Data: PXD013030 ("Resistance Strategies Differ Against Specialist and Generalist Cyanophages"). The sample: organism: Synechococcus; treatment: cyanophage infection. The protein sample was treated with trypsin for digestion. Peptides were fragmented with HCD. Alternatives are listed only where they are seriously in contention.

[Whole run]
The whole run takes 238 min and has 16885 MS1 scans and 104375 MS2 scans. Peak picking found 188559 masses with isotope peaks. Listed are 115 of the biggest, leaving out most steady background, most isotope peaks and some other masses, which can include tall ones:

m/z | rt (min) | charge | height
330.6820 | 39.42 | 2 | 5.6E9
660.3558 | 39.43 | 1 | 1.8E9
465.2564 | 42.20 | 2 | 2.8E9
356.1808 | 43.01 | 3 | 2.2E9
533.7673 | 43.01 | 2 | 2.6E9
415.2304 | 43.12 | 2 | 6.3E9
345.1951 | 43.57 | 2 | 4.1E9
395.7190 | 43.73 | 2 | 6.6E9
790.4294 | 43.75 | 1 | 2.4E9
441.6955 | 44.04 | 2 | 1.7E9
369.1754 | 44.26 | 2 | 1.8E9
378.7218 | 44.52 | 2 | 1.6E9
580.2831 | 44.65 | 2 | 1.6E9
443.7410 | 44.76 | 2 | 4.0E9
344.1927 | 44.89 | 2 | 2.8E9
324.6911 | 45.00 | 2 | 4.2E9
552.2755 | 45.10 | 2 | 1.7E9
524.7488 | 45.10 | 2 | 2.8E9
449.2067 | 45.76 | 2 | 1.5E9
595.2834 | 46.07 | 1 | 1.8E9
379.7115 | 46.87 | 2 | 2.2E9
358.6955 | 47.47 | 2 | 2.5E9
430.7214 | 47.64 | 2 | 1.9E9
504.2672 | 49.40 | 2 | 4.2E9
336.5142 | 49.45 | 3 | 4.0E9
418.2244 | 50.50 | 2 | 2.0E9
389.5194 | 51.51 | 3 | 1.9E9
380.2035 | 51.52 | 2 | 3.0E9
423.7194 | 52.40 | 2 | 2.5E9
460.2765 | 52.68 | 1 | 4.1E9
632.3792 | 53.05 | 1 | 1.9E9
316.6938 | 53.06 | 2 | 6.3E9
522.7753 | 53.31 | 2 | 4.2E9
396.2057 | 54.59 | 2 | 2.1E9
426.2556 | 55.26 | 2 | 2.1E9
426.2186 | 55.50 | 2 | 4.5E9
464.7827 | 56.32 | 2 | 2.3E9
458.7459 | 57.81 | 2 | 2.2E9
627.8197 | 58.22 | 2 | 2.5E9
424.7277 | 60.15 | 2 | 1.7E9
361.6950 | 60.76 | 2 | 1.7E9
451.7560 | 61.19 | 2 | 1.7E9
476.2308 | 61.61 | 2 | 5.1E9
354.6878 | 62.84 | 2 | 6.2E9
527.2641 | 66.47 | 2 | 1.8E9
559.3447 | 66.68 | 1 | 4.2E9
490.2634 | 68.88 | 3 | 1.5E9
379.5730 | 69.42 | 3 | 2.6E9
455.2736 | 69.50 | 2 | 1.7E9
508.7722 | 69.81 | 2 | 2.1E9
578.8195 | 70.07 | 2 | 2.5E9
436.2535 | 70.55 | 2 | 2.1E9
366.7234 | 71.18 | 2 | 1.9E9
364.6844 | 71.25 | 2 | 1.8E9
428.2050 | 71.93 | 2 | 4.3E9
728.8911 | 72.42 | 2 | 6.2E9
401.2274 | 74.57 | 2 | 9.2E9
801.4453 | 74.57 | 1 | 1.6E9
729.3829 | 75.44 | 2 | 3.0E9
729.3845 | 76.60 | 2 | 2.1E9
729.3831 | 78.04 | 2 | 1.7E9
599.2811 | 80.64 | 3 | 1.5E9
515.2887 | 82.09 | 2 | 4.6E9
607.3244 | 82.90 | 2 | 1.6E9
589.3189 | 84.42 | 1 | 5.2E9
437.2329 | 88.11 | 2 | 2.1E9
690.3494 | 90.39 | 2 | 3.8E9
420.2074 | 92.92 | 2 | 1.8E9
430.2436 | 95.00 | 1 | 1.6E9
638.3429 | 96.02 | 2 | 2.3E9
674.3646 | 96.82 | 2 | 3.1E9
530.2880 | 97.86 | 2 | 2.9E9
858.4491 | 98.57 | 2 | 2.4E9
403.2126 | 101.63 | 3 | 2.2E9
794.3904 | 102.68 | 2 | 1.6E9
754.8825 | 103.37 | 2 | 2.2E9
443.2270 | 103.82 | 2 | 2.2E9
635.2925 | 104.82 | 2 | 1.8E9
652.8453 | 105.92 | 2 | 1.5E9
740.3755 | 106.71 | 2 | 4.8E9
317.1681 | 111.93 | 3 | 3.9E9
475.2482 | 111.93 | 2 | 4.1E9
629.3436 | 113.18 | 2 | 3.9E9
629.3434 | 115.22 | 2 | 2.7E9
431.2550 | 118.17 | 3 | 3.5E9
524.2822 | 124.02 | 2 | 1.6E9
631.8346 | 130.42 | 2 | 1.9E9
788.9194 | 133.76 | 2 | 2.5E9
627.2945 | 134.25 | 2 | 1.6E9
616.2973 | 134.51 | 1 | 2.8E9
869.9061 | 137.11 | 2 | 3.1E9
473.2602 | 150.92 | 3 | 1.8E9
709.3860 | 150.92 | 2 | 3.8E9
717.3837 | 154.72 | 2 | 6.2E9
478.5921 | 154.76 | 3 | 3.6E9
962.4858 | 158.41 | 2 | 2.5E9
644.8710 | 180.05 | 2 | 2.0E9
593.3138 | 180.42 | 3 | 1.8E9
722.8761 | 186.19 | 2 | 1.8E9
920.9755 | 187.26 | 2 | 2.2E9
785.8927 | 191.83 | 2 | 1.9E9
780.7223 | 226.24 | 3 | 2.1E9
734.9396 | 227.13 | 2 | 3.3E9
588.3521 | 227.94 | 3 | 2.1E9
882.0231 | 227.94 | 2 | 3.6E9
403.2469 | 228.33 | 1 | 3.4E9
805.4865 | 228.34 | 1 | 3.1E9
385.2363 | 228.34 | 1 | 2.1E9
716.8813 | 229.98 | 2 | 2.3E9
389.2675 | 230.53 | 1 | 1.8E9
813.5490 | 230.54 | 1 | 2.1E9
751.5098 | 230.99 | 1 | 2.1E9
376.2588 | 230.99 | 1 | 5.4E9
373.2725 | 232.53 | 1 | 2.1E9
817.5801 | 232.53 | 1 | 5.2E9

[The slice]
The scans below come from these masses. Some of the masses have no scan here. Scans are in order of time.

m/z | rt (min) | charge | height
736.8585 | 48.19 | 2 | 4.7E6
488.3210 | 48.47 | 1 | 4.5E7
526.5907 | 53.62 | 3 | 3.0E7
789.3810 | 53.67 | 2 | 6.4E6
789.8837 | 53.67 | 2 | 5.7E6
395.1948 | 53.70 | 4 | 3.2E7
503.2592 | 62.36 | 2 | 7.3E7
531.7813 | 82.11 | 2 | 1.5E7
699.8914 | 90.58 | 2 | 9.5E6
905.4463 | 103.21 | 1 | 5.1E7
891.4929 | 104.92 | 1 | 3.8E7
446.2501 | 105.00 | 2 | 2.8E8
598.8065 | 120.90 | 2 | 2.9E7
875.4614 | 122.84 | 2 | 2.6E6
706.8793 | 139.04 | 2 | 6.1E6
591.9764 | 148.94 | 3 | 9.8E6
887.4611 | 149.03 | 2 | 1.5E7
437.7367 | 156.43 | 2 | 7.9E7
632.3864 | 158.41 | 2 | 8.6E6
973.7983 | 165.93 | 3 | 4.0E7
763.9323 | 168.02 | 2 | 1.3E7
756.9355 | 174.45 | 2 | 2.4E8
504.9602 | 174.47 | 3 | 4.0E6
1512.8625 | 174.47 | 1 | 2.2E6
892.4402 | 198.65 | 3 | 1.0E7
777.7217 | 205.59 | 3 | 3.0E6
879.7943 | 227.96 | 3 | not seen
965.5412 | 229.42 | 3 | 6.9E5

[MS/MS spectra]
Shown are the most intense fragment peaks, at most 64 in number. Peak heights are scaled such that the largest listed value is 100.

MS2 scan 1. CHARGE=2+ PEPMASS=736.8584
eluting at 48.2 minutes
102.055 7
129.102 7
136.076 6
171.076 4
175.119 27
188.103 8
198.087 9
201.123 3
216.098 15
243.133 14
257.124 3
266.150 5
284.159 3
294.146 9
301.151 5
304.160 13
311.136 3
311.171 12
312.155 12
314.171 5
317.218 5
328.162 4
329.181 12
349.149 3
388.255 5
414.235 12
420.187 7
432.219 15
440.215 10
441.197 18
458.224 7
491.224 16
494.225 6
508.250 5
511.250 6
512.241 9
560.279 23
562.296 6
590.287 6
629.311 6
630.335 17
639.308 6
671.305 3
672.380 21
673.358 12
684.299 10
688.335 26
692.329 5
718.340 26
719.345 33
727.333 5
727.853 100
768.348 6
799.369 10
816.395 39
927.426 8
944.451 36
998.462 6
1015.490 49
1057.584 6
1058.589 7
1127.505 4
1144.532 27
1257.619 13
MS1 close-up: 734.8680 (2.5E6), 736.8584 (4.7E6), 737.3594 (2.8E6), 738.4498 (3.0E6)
Fragment ions: 175.12 is y1 +R; 304.16 is y2 +E; 432.22 is y3 +Q; 560.28 is y4 +Q; 688.34 is y5 +Q; 816.40 is y6 +Q; 944.45 is y7 +Q; 1015.49 is y8 +A; 508.25 is y8 2+; 1144.53 is y9 +E; 1257.62 is y10 +L; 629.31 is y10 2+; 216.10 is b2 +QS; 329.18 is b3 +L; 458.22 is b4 +E; 671.31 is y5-NH3; 799.37 is y6-NH3; 927.43 is y7-NH3; 998.46 is y8-NH3; 1127.51 is y9-NH3; 198.09 is b2-H2O; 311.17 is b3-H2O; 312.16 is b3-NH3; 440.22 is b4-H2O; 441.20 is b4-NH3; 511.25 is b5-H2O; 639.31 is b6-H2O; 768.35 is b7-NH3; 188.10 is a2; 727.85 is precursor-H2O 2+; 201.12 is internal SL; 243.13 is internal LE; 257.12 is internal QQ; 314.17 is internal LEA; 328.16 is internal AQQ; 102.06 is imm E
Peptide matches:
- QSLEAQQQQQER - firm, 99%

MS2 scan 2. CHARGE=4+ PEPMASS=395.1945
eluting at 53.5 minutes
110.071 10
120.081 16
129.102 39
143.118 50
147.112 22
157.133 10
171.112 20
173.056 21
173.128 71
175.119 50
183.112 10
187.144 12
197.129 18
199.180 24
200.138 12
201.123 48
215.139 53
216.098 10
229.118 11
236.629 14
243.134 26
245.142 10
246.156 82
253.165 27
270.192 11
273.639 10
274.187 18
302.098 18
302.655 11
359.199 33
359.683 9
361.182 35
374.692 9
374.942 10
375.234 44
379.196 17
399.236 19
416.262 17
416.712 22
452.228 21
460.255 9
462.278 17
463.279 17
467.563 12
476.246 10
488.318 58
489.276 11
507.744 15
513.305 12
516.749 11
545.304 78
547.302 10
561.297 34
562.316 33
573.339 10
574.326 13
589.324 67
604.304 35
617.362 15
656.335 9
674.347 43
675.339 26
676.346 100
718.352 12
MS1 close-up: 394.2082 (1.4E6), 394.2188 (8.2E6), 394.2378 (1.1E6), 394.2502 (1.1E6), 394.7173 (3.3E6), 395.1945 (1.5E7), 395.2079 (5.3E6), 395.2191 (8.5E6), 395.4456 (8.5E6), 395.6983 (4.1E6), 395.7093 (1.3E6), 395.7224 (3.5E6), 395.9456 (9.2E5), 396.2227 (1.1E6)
Fragment ions: 175.12 is y1 +R; 246.16 is y2 +A; 361.18 is y3 +D; 489.28 is y4 +K; 245.14 is y4 2+; 604.30 is y5 +D; 302.66 is y5 2+; 359.20 is y6 2+ +L; 416.71 is y7 2+ +D; 452.23 is y8 2+ +A; 516.75 is y9 2+ +E; 270.19 is b2 +LR; 399.24 is b3 +E; 273.64 is b4 2+ +M(+15.99); 236.63 is y4-NH3 2+; 507.74 is y9-H2O 2+; 253.17 is b2-NH3; 379.20 is precursor-CH4SO 4+
Peptide matches:
- LREM(+15.99)EADLDKDAR - firm, 99%

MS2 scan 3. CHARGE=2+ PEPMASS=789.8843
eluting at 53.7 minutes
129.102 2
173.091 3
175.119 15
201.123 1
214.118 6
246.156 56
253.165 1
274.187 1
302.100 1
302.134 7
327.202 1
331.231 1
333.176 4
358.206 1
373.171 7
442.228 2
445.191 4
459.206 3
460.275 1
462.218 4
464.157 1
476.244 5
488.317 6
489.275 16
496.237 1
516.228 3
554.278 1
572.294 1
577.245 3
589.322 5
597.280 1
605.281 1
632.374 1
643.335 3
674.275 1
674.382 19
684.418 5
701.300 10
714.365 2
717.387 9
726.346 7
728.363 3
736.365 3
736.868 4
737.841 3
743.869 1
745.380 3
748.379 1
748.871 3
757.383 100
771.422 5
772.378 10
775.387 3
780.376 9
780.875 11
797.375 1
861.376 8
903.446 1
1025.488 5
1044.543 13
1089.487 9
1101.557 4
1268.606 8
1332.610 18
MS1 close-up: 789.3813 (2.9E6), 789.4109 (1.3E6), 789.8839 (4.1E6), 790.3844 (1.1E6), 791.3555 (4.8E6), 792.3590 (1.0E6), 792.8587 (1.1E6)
Fragment ions: 175.12 is y1 +R; 246.16 is y2 +A; 489.28 is y4 +KD; 717.39 is y6 +LD; 903.45 is y8 +AD; 861.38 is b7; 1089.49 is b9 +LD; 1332.61 is b11 +KD; 253.17 is b2-NH3; 797.38 is b7-CH4SO; 1025.49 is b9-CH4SO; 1268.61 is b11-CH4SO; 757.38 is precursor-CH4SO 2+; 780.38 is precursor-H2O 2+; 780.88 is precursor-NH3 2+
Peptide matches:
- LREM(+15.99)EADLDKDAR selected as M+1 - fair, 70%

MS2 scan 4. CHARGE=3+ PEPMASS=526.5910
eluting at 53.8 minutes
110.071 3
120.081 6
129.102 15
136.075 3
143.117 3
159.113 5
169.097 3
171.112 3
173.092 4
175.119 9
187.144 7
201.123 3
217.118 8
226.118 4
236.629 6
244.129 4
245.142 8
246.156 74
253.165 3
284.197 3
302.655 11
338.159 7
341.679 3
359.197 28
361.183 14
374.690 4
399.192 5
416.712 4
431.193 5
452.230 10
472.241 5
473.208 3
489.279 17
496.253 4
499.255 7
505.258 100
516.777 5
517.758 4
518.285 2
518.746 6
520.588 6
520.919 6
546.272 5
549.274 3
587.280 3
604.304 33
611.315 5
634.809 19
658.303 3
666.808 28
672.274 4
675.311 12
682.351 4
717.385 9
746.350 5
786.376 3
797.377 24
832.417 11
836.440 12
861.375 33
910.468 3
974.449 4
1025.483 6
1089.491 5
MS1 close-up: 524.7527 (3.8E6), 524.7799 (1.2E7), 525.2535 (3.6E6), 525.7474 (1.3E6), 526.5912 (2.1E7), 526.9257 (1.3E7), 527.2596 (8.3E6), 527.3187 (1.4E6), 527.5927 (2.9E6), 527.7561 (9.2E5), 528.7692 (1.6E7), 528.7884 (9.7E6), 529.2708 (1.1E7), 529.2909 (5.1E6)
Same neutral mass as scan 2, at another charge and at about the same time. Shared peaks include that scan's y3, y4, y4 2+, y5, y5 2+, y6 2+, y7 2+ and y8 2+.
Fragment ions: 175.12 is y1 +R; 246.16 is y2 +A; 361.18 is y3 +D; 489.28 is y4 +K; 245.14 is y4 2+; 604.30 is y5 +D; 302.66 is y5 2+; 717.39 is y6 +L; 359.20 is y6 2+; 832.42 is y7 +D; 416.71 is y7 2+; 452.23 is y8 2+ +A; 546.27 is b4; 675.31 is b5 +E; 338.16 is b5 2+; 746.35 is b6 +A; 861.38 is b7 +D; 431.19 is b7 2+; 974.45 is b8 +L; 1089.49 is b9 +D; 666.81 is b11 2+ +KD; 236.63 is y4-NH3 2+; 587.28 is y5-NH3; 253.17 is b2-NH3; 611.32 is b5-CH4SO; 682.35 is b6-CH4SO; 797.38 is b7-CH4SO; 910.47 is b8-CH4SO; 1025.48 is b9-CH4SO; 658.30 is b11-NH3 2+; 505.26 is precursor-CH4SO 3+; 520.59 is precursor-H2O 3+; 520.92 is precursor-NH3 3+; 244.13 is internal DK; 472.24 is internal DLDK
Peptide matches:
- LREM(+15.99)EADLDKDAR - firm, 99%

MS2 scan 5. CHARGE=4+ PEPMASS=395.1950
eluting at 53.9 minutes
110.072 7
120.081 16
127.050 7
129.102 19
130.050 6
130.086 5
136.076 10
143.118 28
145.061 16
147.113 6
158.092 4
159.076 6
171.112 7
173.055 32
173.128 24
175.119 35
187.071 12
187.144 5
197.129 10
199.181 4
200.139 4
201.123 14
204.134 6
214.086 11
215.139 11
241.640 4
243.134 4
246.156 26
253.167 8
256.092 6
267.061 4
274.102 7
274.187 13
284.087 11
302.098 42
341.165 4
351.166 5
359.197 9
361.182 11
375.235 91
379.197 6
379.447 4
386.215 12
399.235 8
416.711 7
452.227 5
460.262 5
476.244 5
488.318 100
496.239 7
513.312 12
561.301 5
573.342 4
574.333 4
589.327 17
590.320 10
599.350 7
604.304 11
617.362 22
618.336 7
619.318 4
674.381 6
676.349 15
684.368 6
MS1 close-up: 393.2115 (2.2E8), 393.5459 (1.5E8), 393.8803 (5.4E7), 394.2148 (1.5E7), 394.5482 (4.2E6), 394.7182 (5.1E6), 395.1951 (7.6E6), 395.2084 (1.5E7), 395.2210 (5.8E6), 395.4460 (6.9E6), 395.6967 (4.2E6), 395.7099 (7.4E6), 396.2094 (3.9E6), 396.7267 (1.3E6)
The same neutral mass as scan 4, in a different charge state and at about the same time. Shared peaks include scan 4's y1, y2, y3, y5, y6 2+, y7 2+ and y8 2+.
Fragment ions: 175.12 is y1 +R; 246.16 is y2 +A; 361.18 is y3 +D; 604.30 is y5 +DK; 359.20 is y6 2+ +L; 416.71 is y7 2+ +D; 452.23 is y8 2+ +A; 399.24 is b3 +LRE; 158.09 is y1-NH3; 253.17 is b2-NH3; 379.20 is precursor-CH4SO 4+; 379.45 is precursor-CH4SO 4+ 13C
Peptide matches:
- LREM(+15.99)EADLDKDAR - good, 90%

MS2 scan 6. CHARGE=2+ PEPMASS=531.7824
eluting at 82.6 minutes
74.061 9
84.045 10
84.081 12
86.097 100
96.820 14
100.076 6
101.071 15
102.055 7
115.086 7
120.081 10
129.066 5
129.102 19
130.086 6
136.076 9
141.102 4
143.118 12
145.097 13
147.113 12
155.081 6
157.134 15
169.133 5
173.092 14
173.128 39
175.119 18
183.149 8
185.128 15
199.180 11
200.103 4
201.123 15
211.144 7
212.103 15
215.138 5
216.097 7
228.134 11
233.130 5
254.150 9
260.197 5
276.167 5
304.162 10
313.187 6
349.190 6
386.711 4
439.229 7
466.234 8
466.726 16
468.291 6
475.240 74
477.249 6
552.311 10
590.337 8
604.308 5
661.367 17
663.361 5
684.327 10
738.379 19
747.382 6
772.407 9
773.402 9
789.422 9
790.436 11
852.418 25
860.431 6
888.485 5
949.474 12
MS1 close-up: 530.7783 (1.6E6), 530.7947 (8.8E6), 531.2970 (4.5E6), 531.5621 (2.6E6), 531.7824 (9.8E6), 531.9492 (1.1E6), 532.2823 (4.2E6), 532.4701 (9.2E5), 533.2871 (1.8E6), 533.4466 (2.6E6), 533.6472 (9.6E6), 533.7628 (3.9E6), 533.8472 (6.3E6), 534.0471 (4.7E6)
Fragment ions: 175.12 is y1 +R; 276.17 is y2 +T; 439.23 is y3 +Y; 552.31 is y4 +L; 738.38 is y6 +GE; 852.42 is y7 +N; 949.47 is y8 +P; 475.24 is y8 2+; 211.14 is b2 +IP; 466.23 is y8-H2O 2+; 466.73 is y8-NH3 2+; 183.15 is a2; 212.10 is internal PN; 74.06 is imm T; 84.05 is imm E-H2O; 86.10 is imm L/I; 102.06 is imm E; 136.08 is imm Y
Peptide matches:
- IPNGELYTR - firm, 99%

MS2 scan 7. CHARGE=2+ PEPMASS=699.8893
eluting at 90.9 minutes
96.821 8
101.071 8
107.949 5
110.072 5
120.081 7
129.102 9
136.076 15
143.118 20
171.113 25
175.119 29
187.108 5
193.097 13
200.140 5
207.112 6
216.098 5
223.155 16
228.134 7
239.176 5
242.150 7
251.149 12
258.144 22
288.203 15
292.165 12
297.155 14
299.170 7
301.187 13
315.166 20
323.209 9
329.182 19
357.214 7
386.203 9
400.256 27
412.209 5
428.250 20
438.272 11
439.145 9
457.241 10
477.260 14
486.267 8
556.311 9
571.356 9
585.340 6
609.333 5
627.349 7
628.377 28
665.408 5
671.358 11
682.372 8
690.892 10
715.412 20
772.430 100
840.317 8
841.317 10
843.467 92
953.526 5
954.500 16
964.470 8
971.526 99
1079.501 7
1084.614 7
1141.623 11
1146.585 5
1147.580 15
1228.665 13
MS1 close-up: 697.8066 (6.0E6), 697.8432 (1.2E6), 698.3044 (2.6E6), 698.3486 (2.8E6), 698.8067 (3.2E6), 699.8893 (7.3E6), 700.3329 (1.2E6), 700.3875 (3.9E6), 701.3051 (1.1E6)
Fragment ions: 175.12 is y1 +R; 288.20 is y2 +I; 571.36 is y5 +PSV; 628.38 is y6 +G; 715.41 is y7 +S; 772.43 is y8 +G; 843.47 is y9 +A; 971.53 is y10 +Q; 486.27 is y10 2+; 1084.61 is y11 +I; 1141.62 is y12 +G; 1228.67 is y13 +S; 171.11 is b2 +VA; 258.14 is b3 +S; 315.17 is b4 +G; 428.25 is b5 +I; 556.31 is b6 +Q; 627.35 is b7 +A; 954.50 is y10-NH3; 477.26 is y10-H2O 2+; 297.16 is b4-H2O; 609.33 is b7-H2O; 143.12 is a2; 400.26 is a5; 187.11 is internal SV; 216.10 is internal ASG; 242.15 is internal IQ; 299.17 is internal GIQ; 329.18 is internal ASGI; 386.20 is internal SGIQ; 101.07 is imm Q
Peptide matches:
- VASGIQAGSGPSVIR - firm, 99%

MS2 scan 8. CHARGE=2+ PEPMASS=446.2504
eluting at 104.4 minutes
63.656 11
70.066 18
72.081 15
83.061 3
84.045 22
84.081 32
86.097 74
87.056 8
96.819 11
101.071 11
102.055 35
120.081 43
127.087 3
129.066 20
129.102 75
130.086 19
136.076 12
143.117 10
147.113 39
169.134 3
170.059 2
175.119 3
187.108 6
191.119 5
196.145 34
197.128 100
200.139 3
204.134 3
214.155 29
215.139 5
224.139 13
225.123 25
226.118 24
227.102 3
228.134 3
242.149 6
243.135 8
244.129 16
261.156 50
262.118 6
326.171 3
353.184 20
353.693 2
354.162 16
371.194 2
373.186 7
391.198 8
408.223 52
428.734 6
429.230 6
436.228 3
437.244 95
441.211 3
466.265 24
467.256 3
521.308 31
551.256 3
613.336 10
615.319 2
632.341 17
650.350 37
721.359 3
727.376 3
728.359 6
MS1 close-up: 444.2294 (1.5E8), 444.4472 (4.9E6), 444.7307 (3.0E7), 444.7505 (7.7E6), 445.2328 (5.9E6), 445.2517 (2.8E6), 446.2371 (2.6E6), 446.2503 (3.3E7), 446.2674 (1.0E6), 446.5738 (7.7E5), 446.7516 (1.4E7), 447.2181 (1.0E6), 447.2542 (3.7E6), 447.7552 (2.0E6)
Fragment ions: 147.11 is y1 +K; 261.16 is y2 +N; 408.22 is y3 +F; 521.31 is y4 +L; 650.35 is y5 +E; 242.15 is b2 +QI; 371.19 is b3 +E; 129.10 is y1-H2O; 130.09 is y1-NH3; 244.13 is y2-NH3; 391.20 is y3-NH3; 632.34 is y5-H2O; 224.14 is b2-H2O; 225.12 is b2-NH3; 353.18 is b3-H2O; 354.16 is b3-NH3; 466.27 is b4-H2O; 613.34 is b5-H2O; 727.38 is b6-H2O; 728.36 is b6-NH3; 101.07 is a1; 214.16 is a2; 437.24 is precursor-H2O 2+; 215.14 is internal IE-CO; 243.14 is internal IE; 262.12 is internal FN; 84.05 is imm E-H2O; 84.08 is imm K-NH3; 86.10 is imm L/I; 87.06 is imm N; 102.06 is imm E; 120.08 is imm F
Peptide matches:
- QIELFNK - firm, 99%

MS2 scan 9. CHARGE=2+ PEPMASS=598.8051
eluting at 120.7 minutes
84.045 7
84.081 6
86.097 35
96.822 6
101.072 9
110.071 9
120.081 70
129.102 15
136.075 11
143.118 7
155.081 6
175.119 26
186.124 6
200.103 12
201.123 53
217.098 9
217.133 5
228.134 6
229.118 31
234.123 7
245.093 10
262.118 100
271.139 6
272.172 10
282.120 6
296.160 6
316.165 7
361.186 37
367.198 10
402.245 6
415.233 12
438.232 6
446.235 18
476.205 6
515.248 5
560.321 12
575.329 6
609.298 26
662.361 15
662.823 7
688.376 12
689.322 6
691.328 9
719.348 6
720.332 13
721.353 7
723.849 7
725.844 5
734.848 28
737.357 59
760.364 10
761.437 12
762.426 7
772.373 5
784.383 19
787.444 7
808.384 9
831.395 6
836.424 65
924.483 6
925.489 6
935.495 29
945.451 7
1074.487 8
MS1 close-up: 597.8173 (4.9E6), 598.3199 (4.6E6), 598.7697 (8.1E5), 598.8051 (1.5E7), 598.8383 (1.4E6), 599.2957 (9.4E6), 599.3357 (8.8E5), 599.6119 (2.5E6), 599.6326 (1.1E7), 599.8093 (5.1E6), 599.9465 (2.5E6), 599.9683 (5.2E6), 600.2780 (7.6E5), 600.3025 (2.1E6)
Fragment ions: 175.12 is y1 +R; 446.24 is y4 +GVD; 609.30 is y5 +Y; 737.36 is y6 +Q; 836.42 is y7 +V; 935.50 is y8 +V; 262.12 is b2 +FN; 361.19 is b3 +V; 719.35 is y6-H2O; 720.33 is y6-NH3; 245.09 is b2-NH3; 234.12 is a2; 228.13 is internal VQ; 84.05 is imm Q-NH3; 101.07 is imm Q; 120.08 is imm F; 136.08 is imm Y
Peptide matches:
- FNVVQYGVDR - firm, 99%

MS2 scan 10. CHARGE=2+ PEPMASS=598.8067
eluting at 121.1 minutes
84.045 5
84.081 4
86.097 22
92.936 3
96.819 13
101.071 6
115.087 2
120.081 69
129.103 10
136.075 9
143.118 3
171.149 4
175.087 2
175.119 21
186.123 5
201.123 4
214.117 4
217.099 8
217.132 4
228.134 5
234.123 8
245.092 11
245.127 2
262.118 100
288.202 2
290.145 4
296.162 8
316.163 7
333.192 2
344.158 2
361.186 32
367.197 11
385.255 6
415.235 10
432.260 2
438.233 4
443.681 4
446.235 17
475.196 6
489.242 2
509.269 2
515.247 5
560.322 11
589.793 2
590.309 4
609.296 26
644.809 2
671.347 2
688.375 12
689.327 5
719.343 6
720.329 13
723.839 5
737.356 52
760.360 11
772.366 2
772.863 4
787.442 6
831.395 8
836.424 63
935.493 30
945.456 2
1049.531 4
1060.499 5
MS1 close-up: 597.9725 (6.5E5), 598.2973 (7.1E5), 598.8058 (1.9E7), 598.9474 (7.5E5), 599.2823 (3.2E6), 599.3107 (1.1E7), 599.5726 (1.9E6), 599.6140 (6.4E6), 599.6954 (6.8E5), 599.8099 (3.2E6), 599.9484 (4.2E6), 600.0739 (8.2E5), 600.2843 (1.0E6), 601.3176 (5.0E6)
Same precursor as scan 9 and at about the same time. Recurring here: scan 9's b2, b3, y1, y4, y5, y6, y7 and y8.
Fragment ions: 175.12 is y1 +R; 290.15 is y2 +D; 446.24 is y4 +GV; 609.30 is y5 +Y; 737.36 is y6 +Q; 836.42 is y7 +V; 935.49 is y8 +V; 1049.53 is y9 +N; 262.12 is b2 +FN; 361.19 is b3 +V; 719.34 is y6-H2O; 720.33 is y6-NH3; 245.09 is b2-NH3; 344.16 is b3-NH3; 234.12 is a2; 333.19 is a3; 186.12 is internal NV-CO; 214.12 is internal NV; 228.13 is internal VQ; 84.05 is imm Q-NH3; 101.07 is imm Q; 120.08 is imm F; 136.08 is imm Y
Peptide matches:
- FNVVQYGVDR - firm, 99%

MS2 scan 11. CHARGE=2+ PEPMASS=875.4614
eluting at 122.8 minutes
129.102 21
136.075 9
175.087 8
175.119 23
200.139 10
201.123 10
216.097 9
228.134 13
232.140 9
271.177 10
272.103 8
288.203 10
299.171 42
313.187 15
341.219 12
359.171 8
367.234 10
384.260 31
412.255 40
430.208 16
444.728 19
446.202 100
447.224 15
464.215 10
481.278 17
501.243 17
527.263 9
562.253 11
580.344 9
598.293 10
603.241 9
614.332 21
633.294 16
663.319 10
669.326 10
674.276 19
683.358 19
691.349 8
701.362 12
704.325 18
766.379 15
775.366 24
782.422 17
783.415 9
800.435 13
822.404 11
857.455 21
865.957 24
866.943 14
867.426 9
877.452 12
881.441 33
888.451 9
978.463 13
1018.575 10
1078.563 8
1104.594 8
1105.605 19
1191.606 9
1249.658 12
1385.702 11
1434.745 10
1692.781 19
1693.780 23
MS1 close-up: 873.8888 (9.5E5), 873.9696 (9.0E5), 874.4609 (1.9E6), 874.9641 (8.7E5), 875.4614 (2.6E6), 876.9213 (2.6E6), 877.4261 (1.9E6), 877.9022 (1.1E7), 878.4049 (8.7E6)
Fragment ions: 175.12 is y1 +R; 663.32 is y5; 877.45 is y7 +TI; 1191.61 is y10 +NSL; 1385.70 is b13
Peptide matches:
- KSVGNANSLTINWTSR selected as M+2 - good, 85%

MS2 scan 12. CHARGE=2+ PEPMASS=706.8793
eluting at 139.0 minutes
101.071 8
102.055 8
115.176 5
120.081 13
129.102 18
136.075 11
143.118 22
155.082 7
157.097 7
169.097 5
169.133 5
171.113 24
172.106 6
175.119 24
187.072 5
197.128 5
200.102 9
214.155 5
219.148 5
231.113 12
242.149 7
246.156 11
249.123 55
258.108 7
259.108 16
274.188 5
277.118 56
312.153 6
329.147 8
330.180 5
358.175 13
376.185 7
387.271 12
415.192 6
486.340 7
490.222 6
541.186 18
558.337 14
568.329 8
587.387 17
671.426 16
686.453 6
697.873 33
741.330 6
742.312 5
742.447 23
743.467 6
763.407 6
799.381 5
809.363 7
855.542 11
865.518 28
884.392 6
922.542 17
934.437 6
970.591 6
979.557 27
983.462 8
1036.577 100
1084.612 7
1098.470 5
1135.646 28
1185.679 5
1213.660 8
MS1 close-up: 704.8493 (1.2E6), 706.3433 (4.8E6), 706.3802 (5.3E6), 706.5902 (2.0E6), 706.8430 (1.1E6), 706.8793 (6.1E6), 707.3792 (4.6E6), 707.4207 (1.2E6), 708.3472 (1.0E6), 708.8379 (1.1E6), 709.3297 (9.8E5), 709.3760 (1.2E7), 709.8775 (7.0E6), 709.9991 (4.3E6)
Fragment ions: 175.12 is y1 +R; 246.16 is y2 +A; 558.34 is y5 +AQL; 671.43 is y6 +L; 742.45 is y7 +A; 855.54 is y8 +L; 1084.61 is y10 +ND; 1213.66 is y11 +E; 200.10 is b2 +QA; 329.15 is b3 +E; 541.19 is b5-NH3; 101.07 is a1; 172.11 is a2; 697.87 is precursor-H2O 2+; 102.06 is imm E
Peptide matches:
- QAENDLALAQLAR - firm, 99%

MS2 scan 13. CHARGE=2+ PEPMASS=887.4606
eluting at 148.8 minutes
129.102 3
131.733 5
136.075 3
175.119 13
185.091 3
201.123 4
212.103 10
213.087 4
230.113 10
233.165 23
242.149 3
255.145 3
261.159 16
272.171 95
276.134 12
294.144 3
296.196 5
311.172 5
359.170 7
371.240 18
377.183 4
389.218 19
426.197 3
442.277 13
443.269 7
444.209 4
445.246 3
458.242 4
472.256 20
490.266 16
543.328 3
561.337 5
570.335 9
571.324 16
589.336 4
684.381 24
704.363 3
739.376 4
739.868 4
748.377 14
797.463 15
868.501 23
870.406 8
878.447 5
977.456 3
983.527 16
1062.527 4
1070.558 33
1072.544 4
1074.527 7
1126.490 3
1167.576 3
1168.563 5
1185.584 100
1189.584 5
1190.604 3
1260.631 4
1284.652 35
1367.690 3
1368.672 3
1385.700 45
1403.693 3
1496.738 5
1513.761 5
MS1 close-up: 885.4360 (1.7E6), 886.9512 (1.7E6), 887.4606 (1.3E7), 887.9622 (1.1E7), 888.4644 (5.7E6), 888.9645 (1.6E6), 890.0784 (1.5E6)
Fragment ions: 175.12 is y1 +R; 272.17 is y2 +P; 371.24 is y3 +V; 442.28 is y4 +A; 570.34 is y5 +Q; 684.38 is y6 +N; 797.46 is y7 +L; 868.50 is y8 +A; 983.53 is y9 +D; 1070.56 is y10 +S; 1185.58 is y11 +D; 1284.65 is y12 +V; 1385.70 is y13 +T; 1513.76 is y14 +Q; 261.16 is b2 +LF; 389.22 is b3 +Q; 490.27 is b4 +T; 589.34 is b5 +V; 704.36 is b6 +D; 977.46 is b9 +SDA; 255.15 is y2-NH3; 1167.58 is y11-H2O; 1168.56 is y11-NH3; 1367.69 is y13-H2O; 1368.67 is y13-NH3; 1496.74 is y14-NH3; 748.38 is y14-H2O 2+; 472.26 is b4-H2O; 571.32 is b5-H2O; 233.17 is a2; 561.34 is a5; 878.45 is precursor-H2O 2+; 201.12 is internal TV; 212.10 is internal QT-H2O; 230.11 is internal QT; 276.13 is internal FQ; 359.17 is internal FQT-H2O; 377.18 is internal FQT; 444.21 is internal QTVD
Peptide matches:
- LFQTVDSDALNQAVPR - firm, 99%

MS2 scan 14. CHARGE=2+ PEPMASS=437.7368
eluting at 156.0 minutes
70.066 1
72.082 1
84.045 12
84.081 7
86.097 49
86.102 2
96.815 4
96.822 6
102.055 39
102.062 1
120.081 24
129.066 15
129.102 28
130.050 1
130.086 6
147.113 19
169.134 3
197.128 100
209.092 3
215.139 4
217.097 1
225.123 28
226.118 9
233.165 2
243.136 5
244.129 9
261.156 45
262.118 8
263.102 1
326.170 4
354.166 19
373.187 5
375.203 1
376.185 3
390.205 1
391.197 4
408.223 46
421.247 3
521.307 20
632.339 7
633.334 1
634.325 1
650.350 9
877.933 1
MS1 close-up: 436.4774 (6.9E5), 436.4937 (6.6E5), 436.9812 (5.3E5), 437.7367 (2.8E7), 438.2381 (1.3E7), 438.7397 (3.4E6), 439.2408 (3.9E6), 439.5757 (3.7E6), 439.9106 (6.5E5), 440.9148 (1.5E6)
Against scan 8, the neutral mass is about 17.03 Da lighter. Recurring here: scan 8's y1, y2, y3, y4 and y5. Moved by the same mass: scan 8's b2 to 225.12, b3 to 354.17.
Fragment ions: 147.11 is y1 +K; 261.16 is y2 +N; 408.22 is y3 +F; 521.31 is y4 +L; 650.35 is y5 +E; 225.12 is b2 +(-17.03)-QI; 354.17 is b3 +E; 129.10 is y1-H2O; 130.09 is y1-NH3; 244.13 is y2-NH3; 391.20 is y3-NH3; 632.34 is y5-H2O; 84.05 is a1; 197.13 is a2; 326.17 is a3; 215.14 is internal IE-CO; 243.14 is internal IE; 262.12 is internal FN; 375.20 is internal LFN; 390.21 is internal ELF; 84.08 is imm K-NH3; 86.10 is imm L/I; 102.06 is imm E; 120.08 is imm F
Peptide matches:
- (-17.03)-QIELFNK - firm, 99%

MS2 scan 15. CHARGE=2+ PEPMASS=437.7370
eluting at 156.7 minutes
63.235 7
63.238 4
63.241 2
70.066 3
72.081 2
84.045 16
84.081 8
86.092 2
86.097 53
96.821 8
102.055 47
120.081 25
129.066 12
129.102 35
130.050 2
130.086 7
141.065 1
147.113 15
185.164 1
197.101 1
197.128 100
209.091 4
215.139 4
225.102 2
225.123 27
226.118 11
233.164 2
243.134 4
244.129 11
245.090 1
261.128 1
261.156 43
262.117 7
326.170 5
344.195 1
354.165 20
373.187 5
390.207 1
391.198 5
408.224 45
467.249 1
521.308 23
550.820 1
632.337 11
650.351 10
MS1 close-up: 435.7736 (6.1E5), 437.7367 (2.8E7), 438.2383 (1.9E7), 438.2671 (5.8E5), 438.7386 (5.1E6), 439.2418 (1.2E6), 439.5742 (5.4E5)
The same precursor as scan 14. Recurring here: scan 14's b2, b3, y1, y2, y3, y4 and y5.
Fragment ions: 147.11 is y1 +K; 261.16 is y2 +N; 408.22 is y3 +F; 521.31 is y4 +L; 650.35 is y5 +E; 225.12 is b2 +(-17.03)-QI; 354.17 is b3 +E; 467.25 is b4 +L; 129.10 is y1-H2O; 130.09 is y1-NH3; 244.13 is y2-NH3; 391.20 is y3-NH3; 632.34 is y5-H2O; 84.05 is a1; 197.13 is a2; 326.17 is a3; 215.14 is internal IE-CO; 243.13 is internal IE; 262.12 is internal FN; 84.08 is imm K-NH3; 86.10 is imm L/I; 102.06 is imm E; 120.08 is imm F
Peptide matches:
- (-17.03)-QIELFNK - firm, 99%

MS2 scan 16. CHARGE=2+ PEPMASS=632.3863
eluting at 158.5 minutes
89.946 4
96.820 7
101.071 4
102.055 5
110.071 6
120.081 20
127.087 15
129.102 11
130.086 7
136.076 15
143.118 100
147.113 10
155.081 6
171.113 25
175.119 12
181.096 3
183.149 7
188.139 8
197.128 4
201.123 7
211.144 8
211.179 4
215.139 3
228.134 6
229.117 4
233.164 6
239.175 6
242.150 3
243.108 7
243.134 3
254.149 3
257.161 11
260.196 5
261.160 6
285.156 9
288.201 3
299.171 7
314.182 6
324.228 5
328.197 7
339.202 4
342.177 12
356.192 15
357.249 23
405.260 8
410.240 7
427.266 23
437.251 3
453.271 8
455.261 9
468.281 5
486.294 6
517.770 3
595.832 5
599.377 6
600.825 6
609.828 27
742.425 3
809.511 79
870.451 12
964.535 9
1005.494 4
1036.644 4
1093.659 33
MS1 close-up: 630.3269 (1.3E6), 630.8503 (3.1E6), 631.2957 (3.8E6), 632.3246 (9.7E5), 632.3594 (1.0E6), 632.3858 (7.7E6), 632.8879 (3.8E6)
Fragment ions: 147.11 is y1 +K; 260.20 is y2 +L; 357.25 is y3 +P; 486.29 is y4 +E; 599.38 is y5 +I; 809.51 is y7 +PI; 405.26 is y7 2+; 1036.64 is y10 +GGI; 1093.66 is y11 +G; 171.11 is b2 +AV; 228.13 is b3 +G; 285.16 is b4 +G; 342.18 is b5 +G; 455.26 is b6 +I; 129.10 is y1-H2O; 130.09 is y1-NH3; 468.28 is y4-H2O; 437.25 is b6-H2O; 143.12 is a2; 257.16 is a4; 314.18 is a5; 427.27 is a6; 183.15 is internal IP-CO; 211.14 is internal IP; 215.14 is internal IE-CO; 243.13 is internal IE; 324.23 is internal IPI; 453.27 is internal PIIE; 102.06 is imm E
Peptide matches:
- AVGGGIPIIEPLK - firm, 99%

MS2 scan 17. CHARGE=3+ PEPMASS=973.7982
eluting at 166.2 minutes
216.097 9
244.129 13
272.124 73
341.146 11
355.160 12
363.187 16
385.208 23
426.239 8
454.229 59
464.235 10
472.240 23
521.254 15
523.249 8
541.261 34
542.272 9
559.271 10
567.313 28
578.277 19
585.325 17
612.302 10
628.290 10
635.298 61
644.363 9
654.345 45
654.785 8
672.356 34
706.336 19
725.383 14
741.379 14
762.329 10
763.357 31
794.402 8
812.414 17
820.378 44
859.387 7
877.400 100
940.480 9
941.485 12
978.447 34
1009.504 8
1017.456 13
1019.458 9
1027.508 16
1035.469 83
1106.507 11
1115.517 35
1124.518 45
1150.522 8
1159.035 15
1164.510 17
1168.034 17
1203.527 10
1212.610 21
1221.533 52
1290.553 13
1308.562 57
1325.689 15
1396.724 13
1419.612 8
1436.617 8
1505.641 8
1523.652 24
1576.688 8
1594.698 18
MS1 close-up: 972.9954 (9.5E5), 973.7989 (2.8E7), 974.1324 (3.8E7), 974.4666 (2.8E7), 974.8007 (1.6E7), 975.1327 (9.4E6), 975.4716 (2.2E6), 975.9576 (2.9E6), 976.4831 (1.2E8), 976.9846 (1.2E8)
Fragment ions: 363.19 is y3 +SEK; 464.24 is y4 +T; 521.25 is y5 +G; 578.28 is y6 +G; 635.30 is y7 +G; 706.34 is y8 +A; 763.36 is y9 +G; 820.38 is y10 +G; 877.40 is y11 +G; 978.45 is y12 +T; 1035.47 is y13 +G; 1164.51 is y14 +E; 1221.53 is y15 +G; 1308.56 is y16 +S; 654.79 is y16 2+; 1436.62 is y17 +Q; 1523.65 is y18 +S; 762.33 is y18 2+; 1594.70 is y19 +A; 1019.46 is y24 2+; 1124.52 is y26 2+ +PL; 1168.03 is y27 2+ +S; 272.12 is b3 +DGV; 385.21 is b4 +L; 472.24 is b5 +S; 585.33 is b6 +L; 672.36 is b7 +S; 1212.61 is b13; 1325.69 is b14 +I; 1396.72 is b15 +A; 859.39 is y11-H2O; 1017.46 is y13-H2O; 1203.53 is y15-H2O; 1290.55 is y16-H2O; 1505.64 is y18-H2O; 1576.69 is y19-H2O; 1115.52 is y26-H2O 2+; 1159.04 is y27-H2O 2+; 454.23 is b5-H2O; 567.31 is b6-H2O; 654.35 is b7-H2O; 244.13 is a3; 644.36 is a7; 216.10 is internal SQ; 541.26 is internal PLGSGE
Peptide matches:
- DGVLSLSPLGSGEIASQSGEGTGGGAGGGTSEK - firm, 99%

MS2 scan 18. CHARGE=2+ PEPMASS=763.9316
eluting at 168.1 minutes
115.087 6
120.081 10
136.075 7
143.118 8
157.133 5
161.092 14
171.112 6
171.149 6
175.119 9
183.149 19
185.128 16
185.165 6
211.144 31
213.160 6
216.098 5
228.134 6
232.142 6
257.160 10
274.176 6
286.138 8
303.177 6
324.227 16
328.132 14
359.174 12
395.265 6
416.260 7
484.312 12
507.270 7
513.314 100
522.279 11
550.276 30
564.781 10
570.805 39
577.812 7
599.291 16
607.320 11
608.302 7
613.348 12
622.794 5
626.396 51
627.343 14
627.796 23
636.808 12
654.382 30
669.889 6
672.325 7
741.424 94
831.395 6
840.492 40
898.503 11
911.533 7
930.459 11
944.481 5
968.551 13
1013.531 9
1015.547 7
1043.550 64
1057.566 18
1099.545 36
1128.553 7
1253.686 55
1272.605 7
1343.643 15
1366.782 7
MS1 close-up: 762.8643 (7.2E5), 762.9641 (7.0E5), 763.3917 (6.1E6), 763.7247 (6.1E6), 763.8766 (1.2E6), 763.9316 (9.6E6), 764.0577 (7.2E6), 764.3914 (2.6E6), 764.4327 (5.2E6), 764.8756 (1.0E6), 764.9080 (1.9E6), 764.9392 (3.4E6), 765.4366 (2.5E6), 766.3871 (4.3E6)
Fragment ions: 161.09 is y2 +AA; 274.18 is y3 +I; 484.31 is y5 +PL; 213.16 is b2 +VL; 607.32 is b5 +EQH; 930.46 is b8 +PPE; 1043.55 is b9 +I; 522.28 is b9 2+; 570.81 is b10 2+ +P; 1253.69 is b11 +L; 627.34 is b11 2+; 1366.78 is b12 +I; 185.17 is a2; 324.23 is internal IPL; 395.27 is internal PLIA
Peptide matches:
- VLEQHPPEIPLIAA - good, 90%

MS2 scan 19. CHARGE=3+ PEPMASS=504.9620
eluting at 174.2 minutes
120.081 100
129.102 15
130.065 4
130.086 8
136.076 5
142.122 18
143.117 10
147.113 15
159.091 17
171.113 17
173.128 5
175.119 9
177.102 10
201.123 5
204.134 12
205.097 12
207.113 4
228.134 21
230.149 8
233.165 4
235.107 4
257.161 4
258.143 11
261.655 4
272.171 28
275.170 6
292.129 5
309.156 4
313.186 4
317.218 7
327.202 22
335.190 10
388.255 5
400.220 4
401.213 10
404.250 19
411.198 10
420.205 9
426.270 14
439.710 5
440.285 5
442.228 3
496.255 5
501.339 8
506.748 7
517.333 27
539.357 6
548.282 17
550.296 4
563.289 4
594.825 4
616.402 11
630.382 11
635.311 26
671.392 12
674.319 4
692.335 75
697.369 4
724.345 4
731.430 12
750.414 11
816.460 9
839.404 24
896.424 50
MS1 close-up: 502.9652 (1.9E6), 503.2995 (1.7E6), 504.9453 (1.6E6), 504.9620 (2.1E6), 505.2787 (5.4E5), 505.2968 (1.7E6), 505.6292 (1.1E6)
Fragment ions: 147.11 is y1 +K; 204.13 is y2 +G; 317.22 is y3 +L; 404.25 is y4 +S; 517.33 is y5 +L; 616.40 is y6 +V; 731.43 is y7 +D; 228.13 is b2 +VQ; 327.20 is b3 +V; 426.27 is b4 +V; 539.36 is b5 +L; 129.10 is y1-H2O; 130.09 is y1-NH3; 258.14 is internal SLG; 440.29 is internal QVVL
Peptide matches:
- VQVVLNEDVLSLGK - good, 90%

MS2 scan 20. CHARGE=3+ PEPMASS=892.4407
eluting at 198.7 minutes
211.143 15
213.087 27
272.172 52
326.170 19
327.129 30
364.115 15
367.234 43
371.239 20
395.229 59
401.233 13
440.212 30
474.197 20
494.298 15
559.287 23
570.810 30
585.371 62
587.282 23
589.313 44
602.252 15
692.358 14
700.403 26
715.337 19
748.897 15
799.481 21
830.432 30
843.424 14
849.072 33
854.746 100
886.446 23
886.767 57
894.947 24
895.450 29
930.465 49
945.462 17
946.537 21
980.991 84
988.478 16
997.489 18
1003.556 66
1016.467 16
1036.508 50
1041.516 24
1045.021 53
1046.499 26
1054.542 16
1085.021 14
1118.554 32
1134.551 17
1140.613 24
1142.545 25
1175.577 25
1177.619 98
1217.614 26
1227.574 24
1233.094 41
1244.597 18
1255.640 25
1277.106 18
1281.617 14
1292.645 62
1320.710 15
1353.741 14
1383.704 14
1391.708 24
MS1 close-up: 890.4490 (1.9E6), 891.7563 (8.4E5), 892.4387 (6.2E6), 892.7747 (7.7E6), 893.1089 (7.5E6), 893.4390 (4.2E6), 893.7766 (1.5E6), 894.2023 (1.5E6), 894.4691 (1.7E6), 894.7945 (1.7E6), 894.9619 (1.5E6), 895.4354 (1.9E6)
Fragment ions: 272.17 is y2 +PR; 371.24 is y3 +V; 585.37 is y5 +TI; 700.40 is y6 +D; 946.54 is y8 +FV; 1003.56 is y9 +G; 1140.61 is y10 +H; 570.81 is y10 2+; 1255.64 is y11 +D; 1383.70 is y12 +Q; 692.36 is y12 2+; 748.90 is y13 2+ +L; 830.43 is y14 2+ +Y; 894.95 is y15 2+ +E; 930.47 is y16 2+ +A; 980.99 is y17 2+ +T; 1045.02 is y18 2+ +Q; 1118.55 is y19 2+ +F; 1175.58 is y20 2+ +N; 1233.09 is y21 2+ +D; 1281.62 is y22 2+ +P; 854.75 is y22 3+; 211.14 is b2 +LP; 326.17 is b3 +D; 440.21 is b4 +N; 587.28 is b5 +F; 715.34 is b6 +Q; 1016.47 is b9 +TAE; 1036.51 is y18-NH3 2+; 559.29 is a5; 988.48 is a9; 886.45 is precursor-H2O 3+; 886.77 is precursor-NH3 3+; 213.09 is internal PD; 327.13 is internal PDN; 474.20 is internal PDNF; 602.25 is internal PDNFQ; 895.45 is y15 2+ 13C
Peptide matches:
- LPDNFQTAEYLQDHGFVDTIVPR - firm, 99%

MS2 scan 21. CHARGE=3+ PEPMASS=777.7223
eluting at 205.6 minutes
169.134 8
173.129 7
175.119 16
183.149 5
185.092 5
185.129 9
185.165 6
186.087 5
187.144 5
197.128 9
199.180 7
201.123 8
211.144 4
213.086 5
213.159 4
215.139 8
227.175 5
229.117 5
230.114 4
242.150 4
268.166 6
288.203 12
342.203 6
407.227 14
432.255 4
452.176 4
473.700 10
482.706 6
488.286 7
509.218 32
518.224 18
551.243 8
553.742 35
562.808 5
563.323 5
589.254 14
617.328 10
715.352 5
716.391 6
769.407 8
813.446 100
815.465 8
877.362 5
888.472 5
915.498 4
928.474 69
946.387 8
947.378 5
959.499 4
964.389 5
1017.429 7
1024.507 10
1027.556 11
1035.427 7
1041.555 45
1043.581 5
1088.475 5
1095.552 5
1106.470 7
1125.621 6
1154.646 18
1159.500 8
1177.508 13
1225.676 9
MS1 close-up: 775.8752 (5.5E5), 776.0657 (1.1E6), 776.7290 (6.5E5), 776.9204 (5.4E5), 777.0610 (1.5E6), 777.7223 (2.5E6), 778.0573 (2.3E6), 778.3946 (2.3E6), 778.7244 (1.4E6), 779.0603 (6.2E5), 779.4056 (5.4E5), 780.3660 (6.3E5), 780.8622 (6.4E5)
Fragment ions: 175.12 is y1 +R; 288.20 is y2 +L; 488.29 is y4 +AE; 617.33 is y5 +E; 716.39 is y6 +V; 813.45 is y7 +P; 407.23 is y7 2+; 928.47 is y8 +D; 1041.56 is y9 +L; 1154.65 is y10 +L; 1225.68 is y11 +A; 215.14 is b2 +LT; 877.36 is b9; 964.39 is b10 +S; 1035.43 is b11 +A; 1106.47 is b12 +A; 1177.51 is b13 +A; 197.13 is b2-H2O; 268.17 is b3-H2O; 946.39 is b10-H2O; 1017.43 is b11-H2O; 1088.48 is b12-H2O; 1159.50 is b13-H2O; 187.14 is a2; 185.09 is internal DP-CO; 185.13 is internal AL; 199.18 is internal LL-CO; 201.12 is internal LD-CO; 213.09 is internal DP; 227.18 is internal LL; 229.12 is internal LD; 230.11 is internal SAA; 342.20 is internal LLD
Peptide matches:
- LTAC(+57.02)GSSAESAAALLDPVEAELR - firm, 99%

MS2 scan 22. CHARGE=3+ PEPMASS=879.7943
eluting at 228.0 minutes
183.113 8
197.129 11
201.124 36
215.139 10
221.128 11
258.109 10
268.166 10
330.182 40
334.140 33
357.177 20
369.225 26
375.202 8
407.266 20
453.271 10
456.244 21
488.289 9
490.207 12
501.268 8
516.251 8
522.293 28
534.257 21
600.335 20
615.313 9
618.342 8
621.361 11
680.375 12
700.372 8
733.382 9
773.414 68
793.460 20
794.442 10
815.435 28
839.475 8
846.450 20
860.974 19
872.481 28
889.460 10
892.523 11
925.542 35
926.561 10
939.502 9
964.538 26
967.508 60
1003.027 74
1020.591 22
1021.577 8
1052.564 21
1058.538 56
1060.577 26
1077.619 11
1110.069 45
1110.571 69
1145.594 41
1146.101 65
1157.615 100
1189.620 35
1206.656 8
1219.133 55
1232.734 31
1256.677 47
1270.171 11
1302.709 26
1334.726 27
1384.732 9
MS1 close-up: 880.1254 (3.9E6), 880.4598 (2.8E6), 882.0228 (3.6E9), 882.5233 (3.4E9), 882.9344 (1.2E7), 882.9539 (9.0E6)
Fragment ions: 407.27 is y3 +FLK; 522.29 is y4 +D; 621.36 is y5 +V; 964.54 is y8 +TEI; 1077.62 is y9 +L; 1206.66 is y10 +E; 1334.73 is y11 +Q; 889.46 is y15 2+; 967.51 is y17 2+ +GV; 1003.03 is y18 2+ +A; 1052.56 is y19 2+ +V; 1110.07 is y20 2+ +D; 1145.59 is y21 2+ +A; 1219.13 is y22 2+ +F; 201.12 is b2 +VT; 534.26 is b5 +FAD; 1058.54 is b20 2+; 183.11 is b2-H2O; 330.18 is b3-H2O; 516.25 is b5-H2O; 615.31 is b6-H2O; 197.13 is internal LT-H2O; 215.14 is internal LT; 258.11 is internal QE; 334.14 is internal FAD; 357.18 is internal ADVA; 1110.57 is y20 2+ 13C; 1146.10 is y21 2+ 13C
Peptide matches:
- VTFADVAGVDEAKQELTEIVDFLK - firm, 99%

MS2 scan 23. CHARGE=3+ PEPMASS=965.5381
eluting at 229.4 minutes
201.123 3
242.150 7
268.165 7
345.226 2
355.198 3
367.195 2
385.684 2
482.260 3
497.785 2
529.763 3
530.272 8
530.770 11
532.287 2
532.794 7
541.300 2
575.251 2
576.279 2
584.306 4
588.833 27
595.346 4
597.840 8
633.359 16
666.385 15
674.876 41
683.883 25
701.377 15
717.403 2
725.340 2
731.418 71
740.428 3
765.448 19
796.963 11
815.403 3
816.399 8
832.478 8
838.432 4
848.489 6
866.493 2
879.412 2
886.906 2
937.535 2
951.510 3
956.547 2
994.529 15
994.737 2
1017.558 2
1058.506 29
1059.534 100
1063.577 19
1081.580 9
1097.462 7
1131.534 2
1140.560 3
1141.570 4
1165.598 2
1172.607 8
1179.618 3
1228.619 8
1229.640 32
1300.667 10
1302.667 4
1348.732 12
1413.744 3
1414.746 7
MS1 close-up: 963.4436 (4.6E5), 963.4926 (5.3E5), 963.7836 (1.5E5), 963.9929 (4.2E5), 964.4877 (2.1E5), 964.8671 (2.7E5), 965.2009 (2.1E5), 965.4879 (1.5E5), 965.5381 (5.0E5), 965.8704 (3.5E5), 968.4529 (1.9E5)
Fragment ions: -
Peptide matches: no peptide assigned

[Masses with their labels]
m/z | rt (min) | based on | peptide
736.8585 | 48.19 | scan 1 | QSLEAQQQQQER
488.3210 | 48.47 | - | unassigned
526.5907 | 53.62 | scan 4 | LREM(+15.99)EADLDKDAR
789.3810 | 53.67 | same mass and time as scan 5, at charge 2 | LREM(+15.99)EADLDKDAR
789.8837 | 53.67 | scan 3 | LREM(+15.99)EADLDKDAR selected as M+1 (uncertain)
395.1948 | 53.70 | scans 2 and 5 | LREM(+15.99)EADLDKDAR
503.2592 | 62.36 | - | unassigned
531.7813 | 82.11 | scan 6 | IPNGELYTR
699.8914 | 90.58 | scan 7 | VASGIQAGSGPSVIR
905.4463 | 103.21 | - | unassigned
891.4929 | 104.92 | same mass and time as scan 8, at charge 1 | QIELFNK
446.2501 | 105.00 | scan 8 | QIELFNK
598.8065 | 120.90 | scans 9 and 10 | FNVVQYGVDR
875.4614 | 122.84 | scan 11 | KSVGNANSLTINWTSR selected as M+2
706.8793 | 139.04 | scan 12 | QAENDLALAQLAR
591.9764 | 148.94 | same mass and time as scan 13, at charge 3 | LFQTVDSDALNQAVPR
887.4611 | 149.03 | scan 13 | LFQTVDSDALNQAVPR
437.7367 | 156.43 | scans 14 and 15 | (-17.03)-QIELFNK
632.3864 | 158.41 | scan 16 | AVGGGIPIIEPLK
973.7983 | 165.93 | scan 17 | DGVLSLSPLGSGEIASQSGEGTGGGAGGGTSEK
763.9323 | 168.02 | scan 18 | VLEQHPPEIPLIAA
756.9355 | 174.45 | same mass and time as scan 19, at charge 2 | VQVVLNEDVLSLGK
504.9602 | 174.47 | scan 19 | VQVVLNEDVLSLGK
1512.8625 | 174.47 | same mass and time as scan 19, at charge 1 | VQVVLNEDVLSLGK
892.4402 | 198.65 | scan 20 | LPDNFQTAEYLQDHGFVDTIVPR
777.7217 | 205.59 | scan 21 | LTAC(+57.02)GSSAESAAALLDPVEAELR
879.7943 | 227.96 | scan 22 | VTFADVAGVDEAKQELTEIVDFLK
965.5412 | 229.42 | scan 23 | unassigned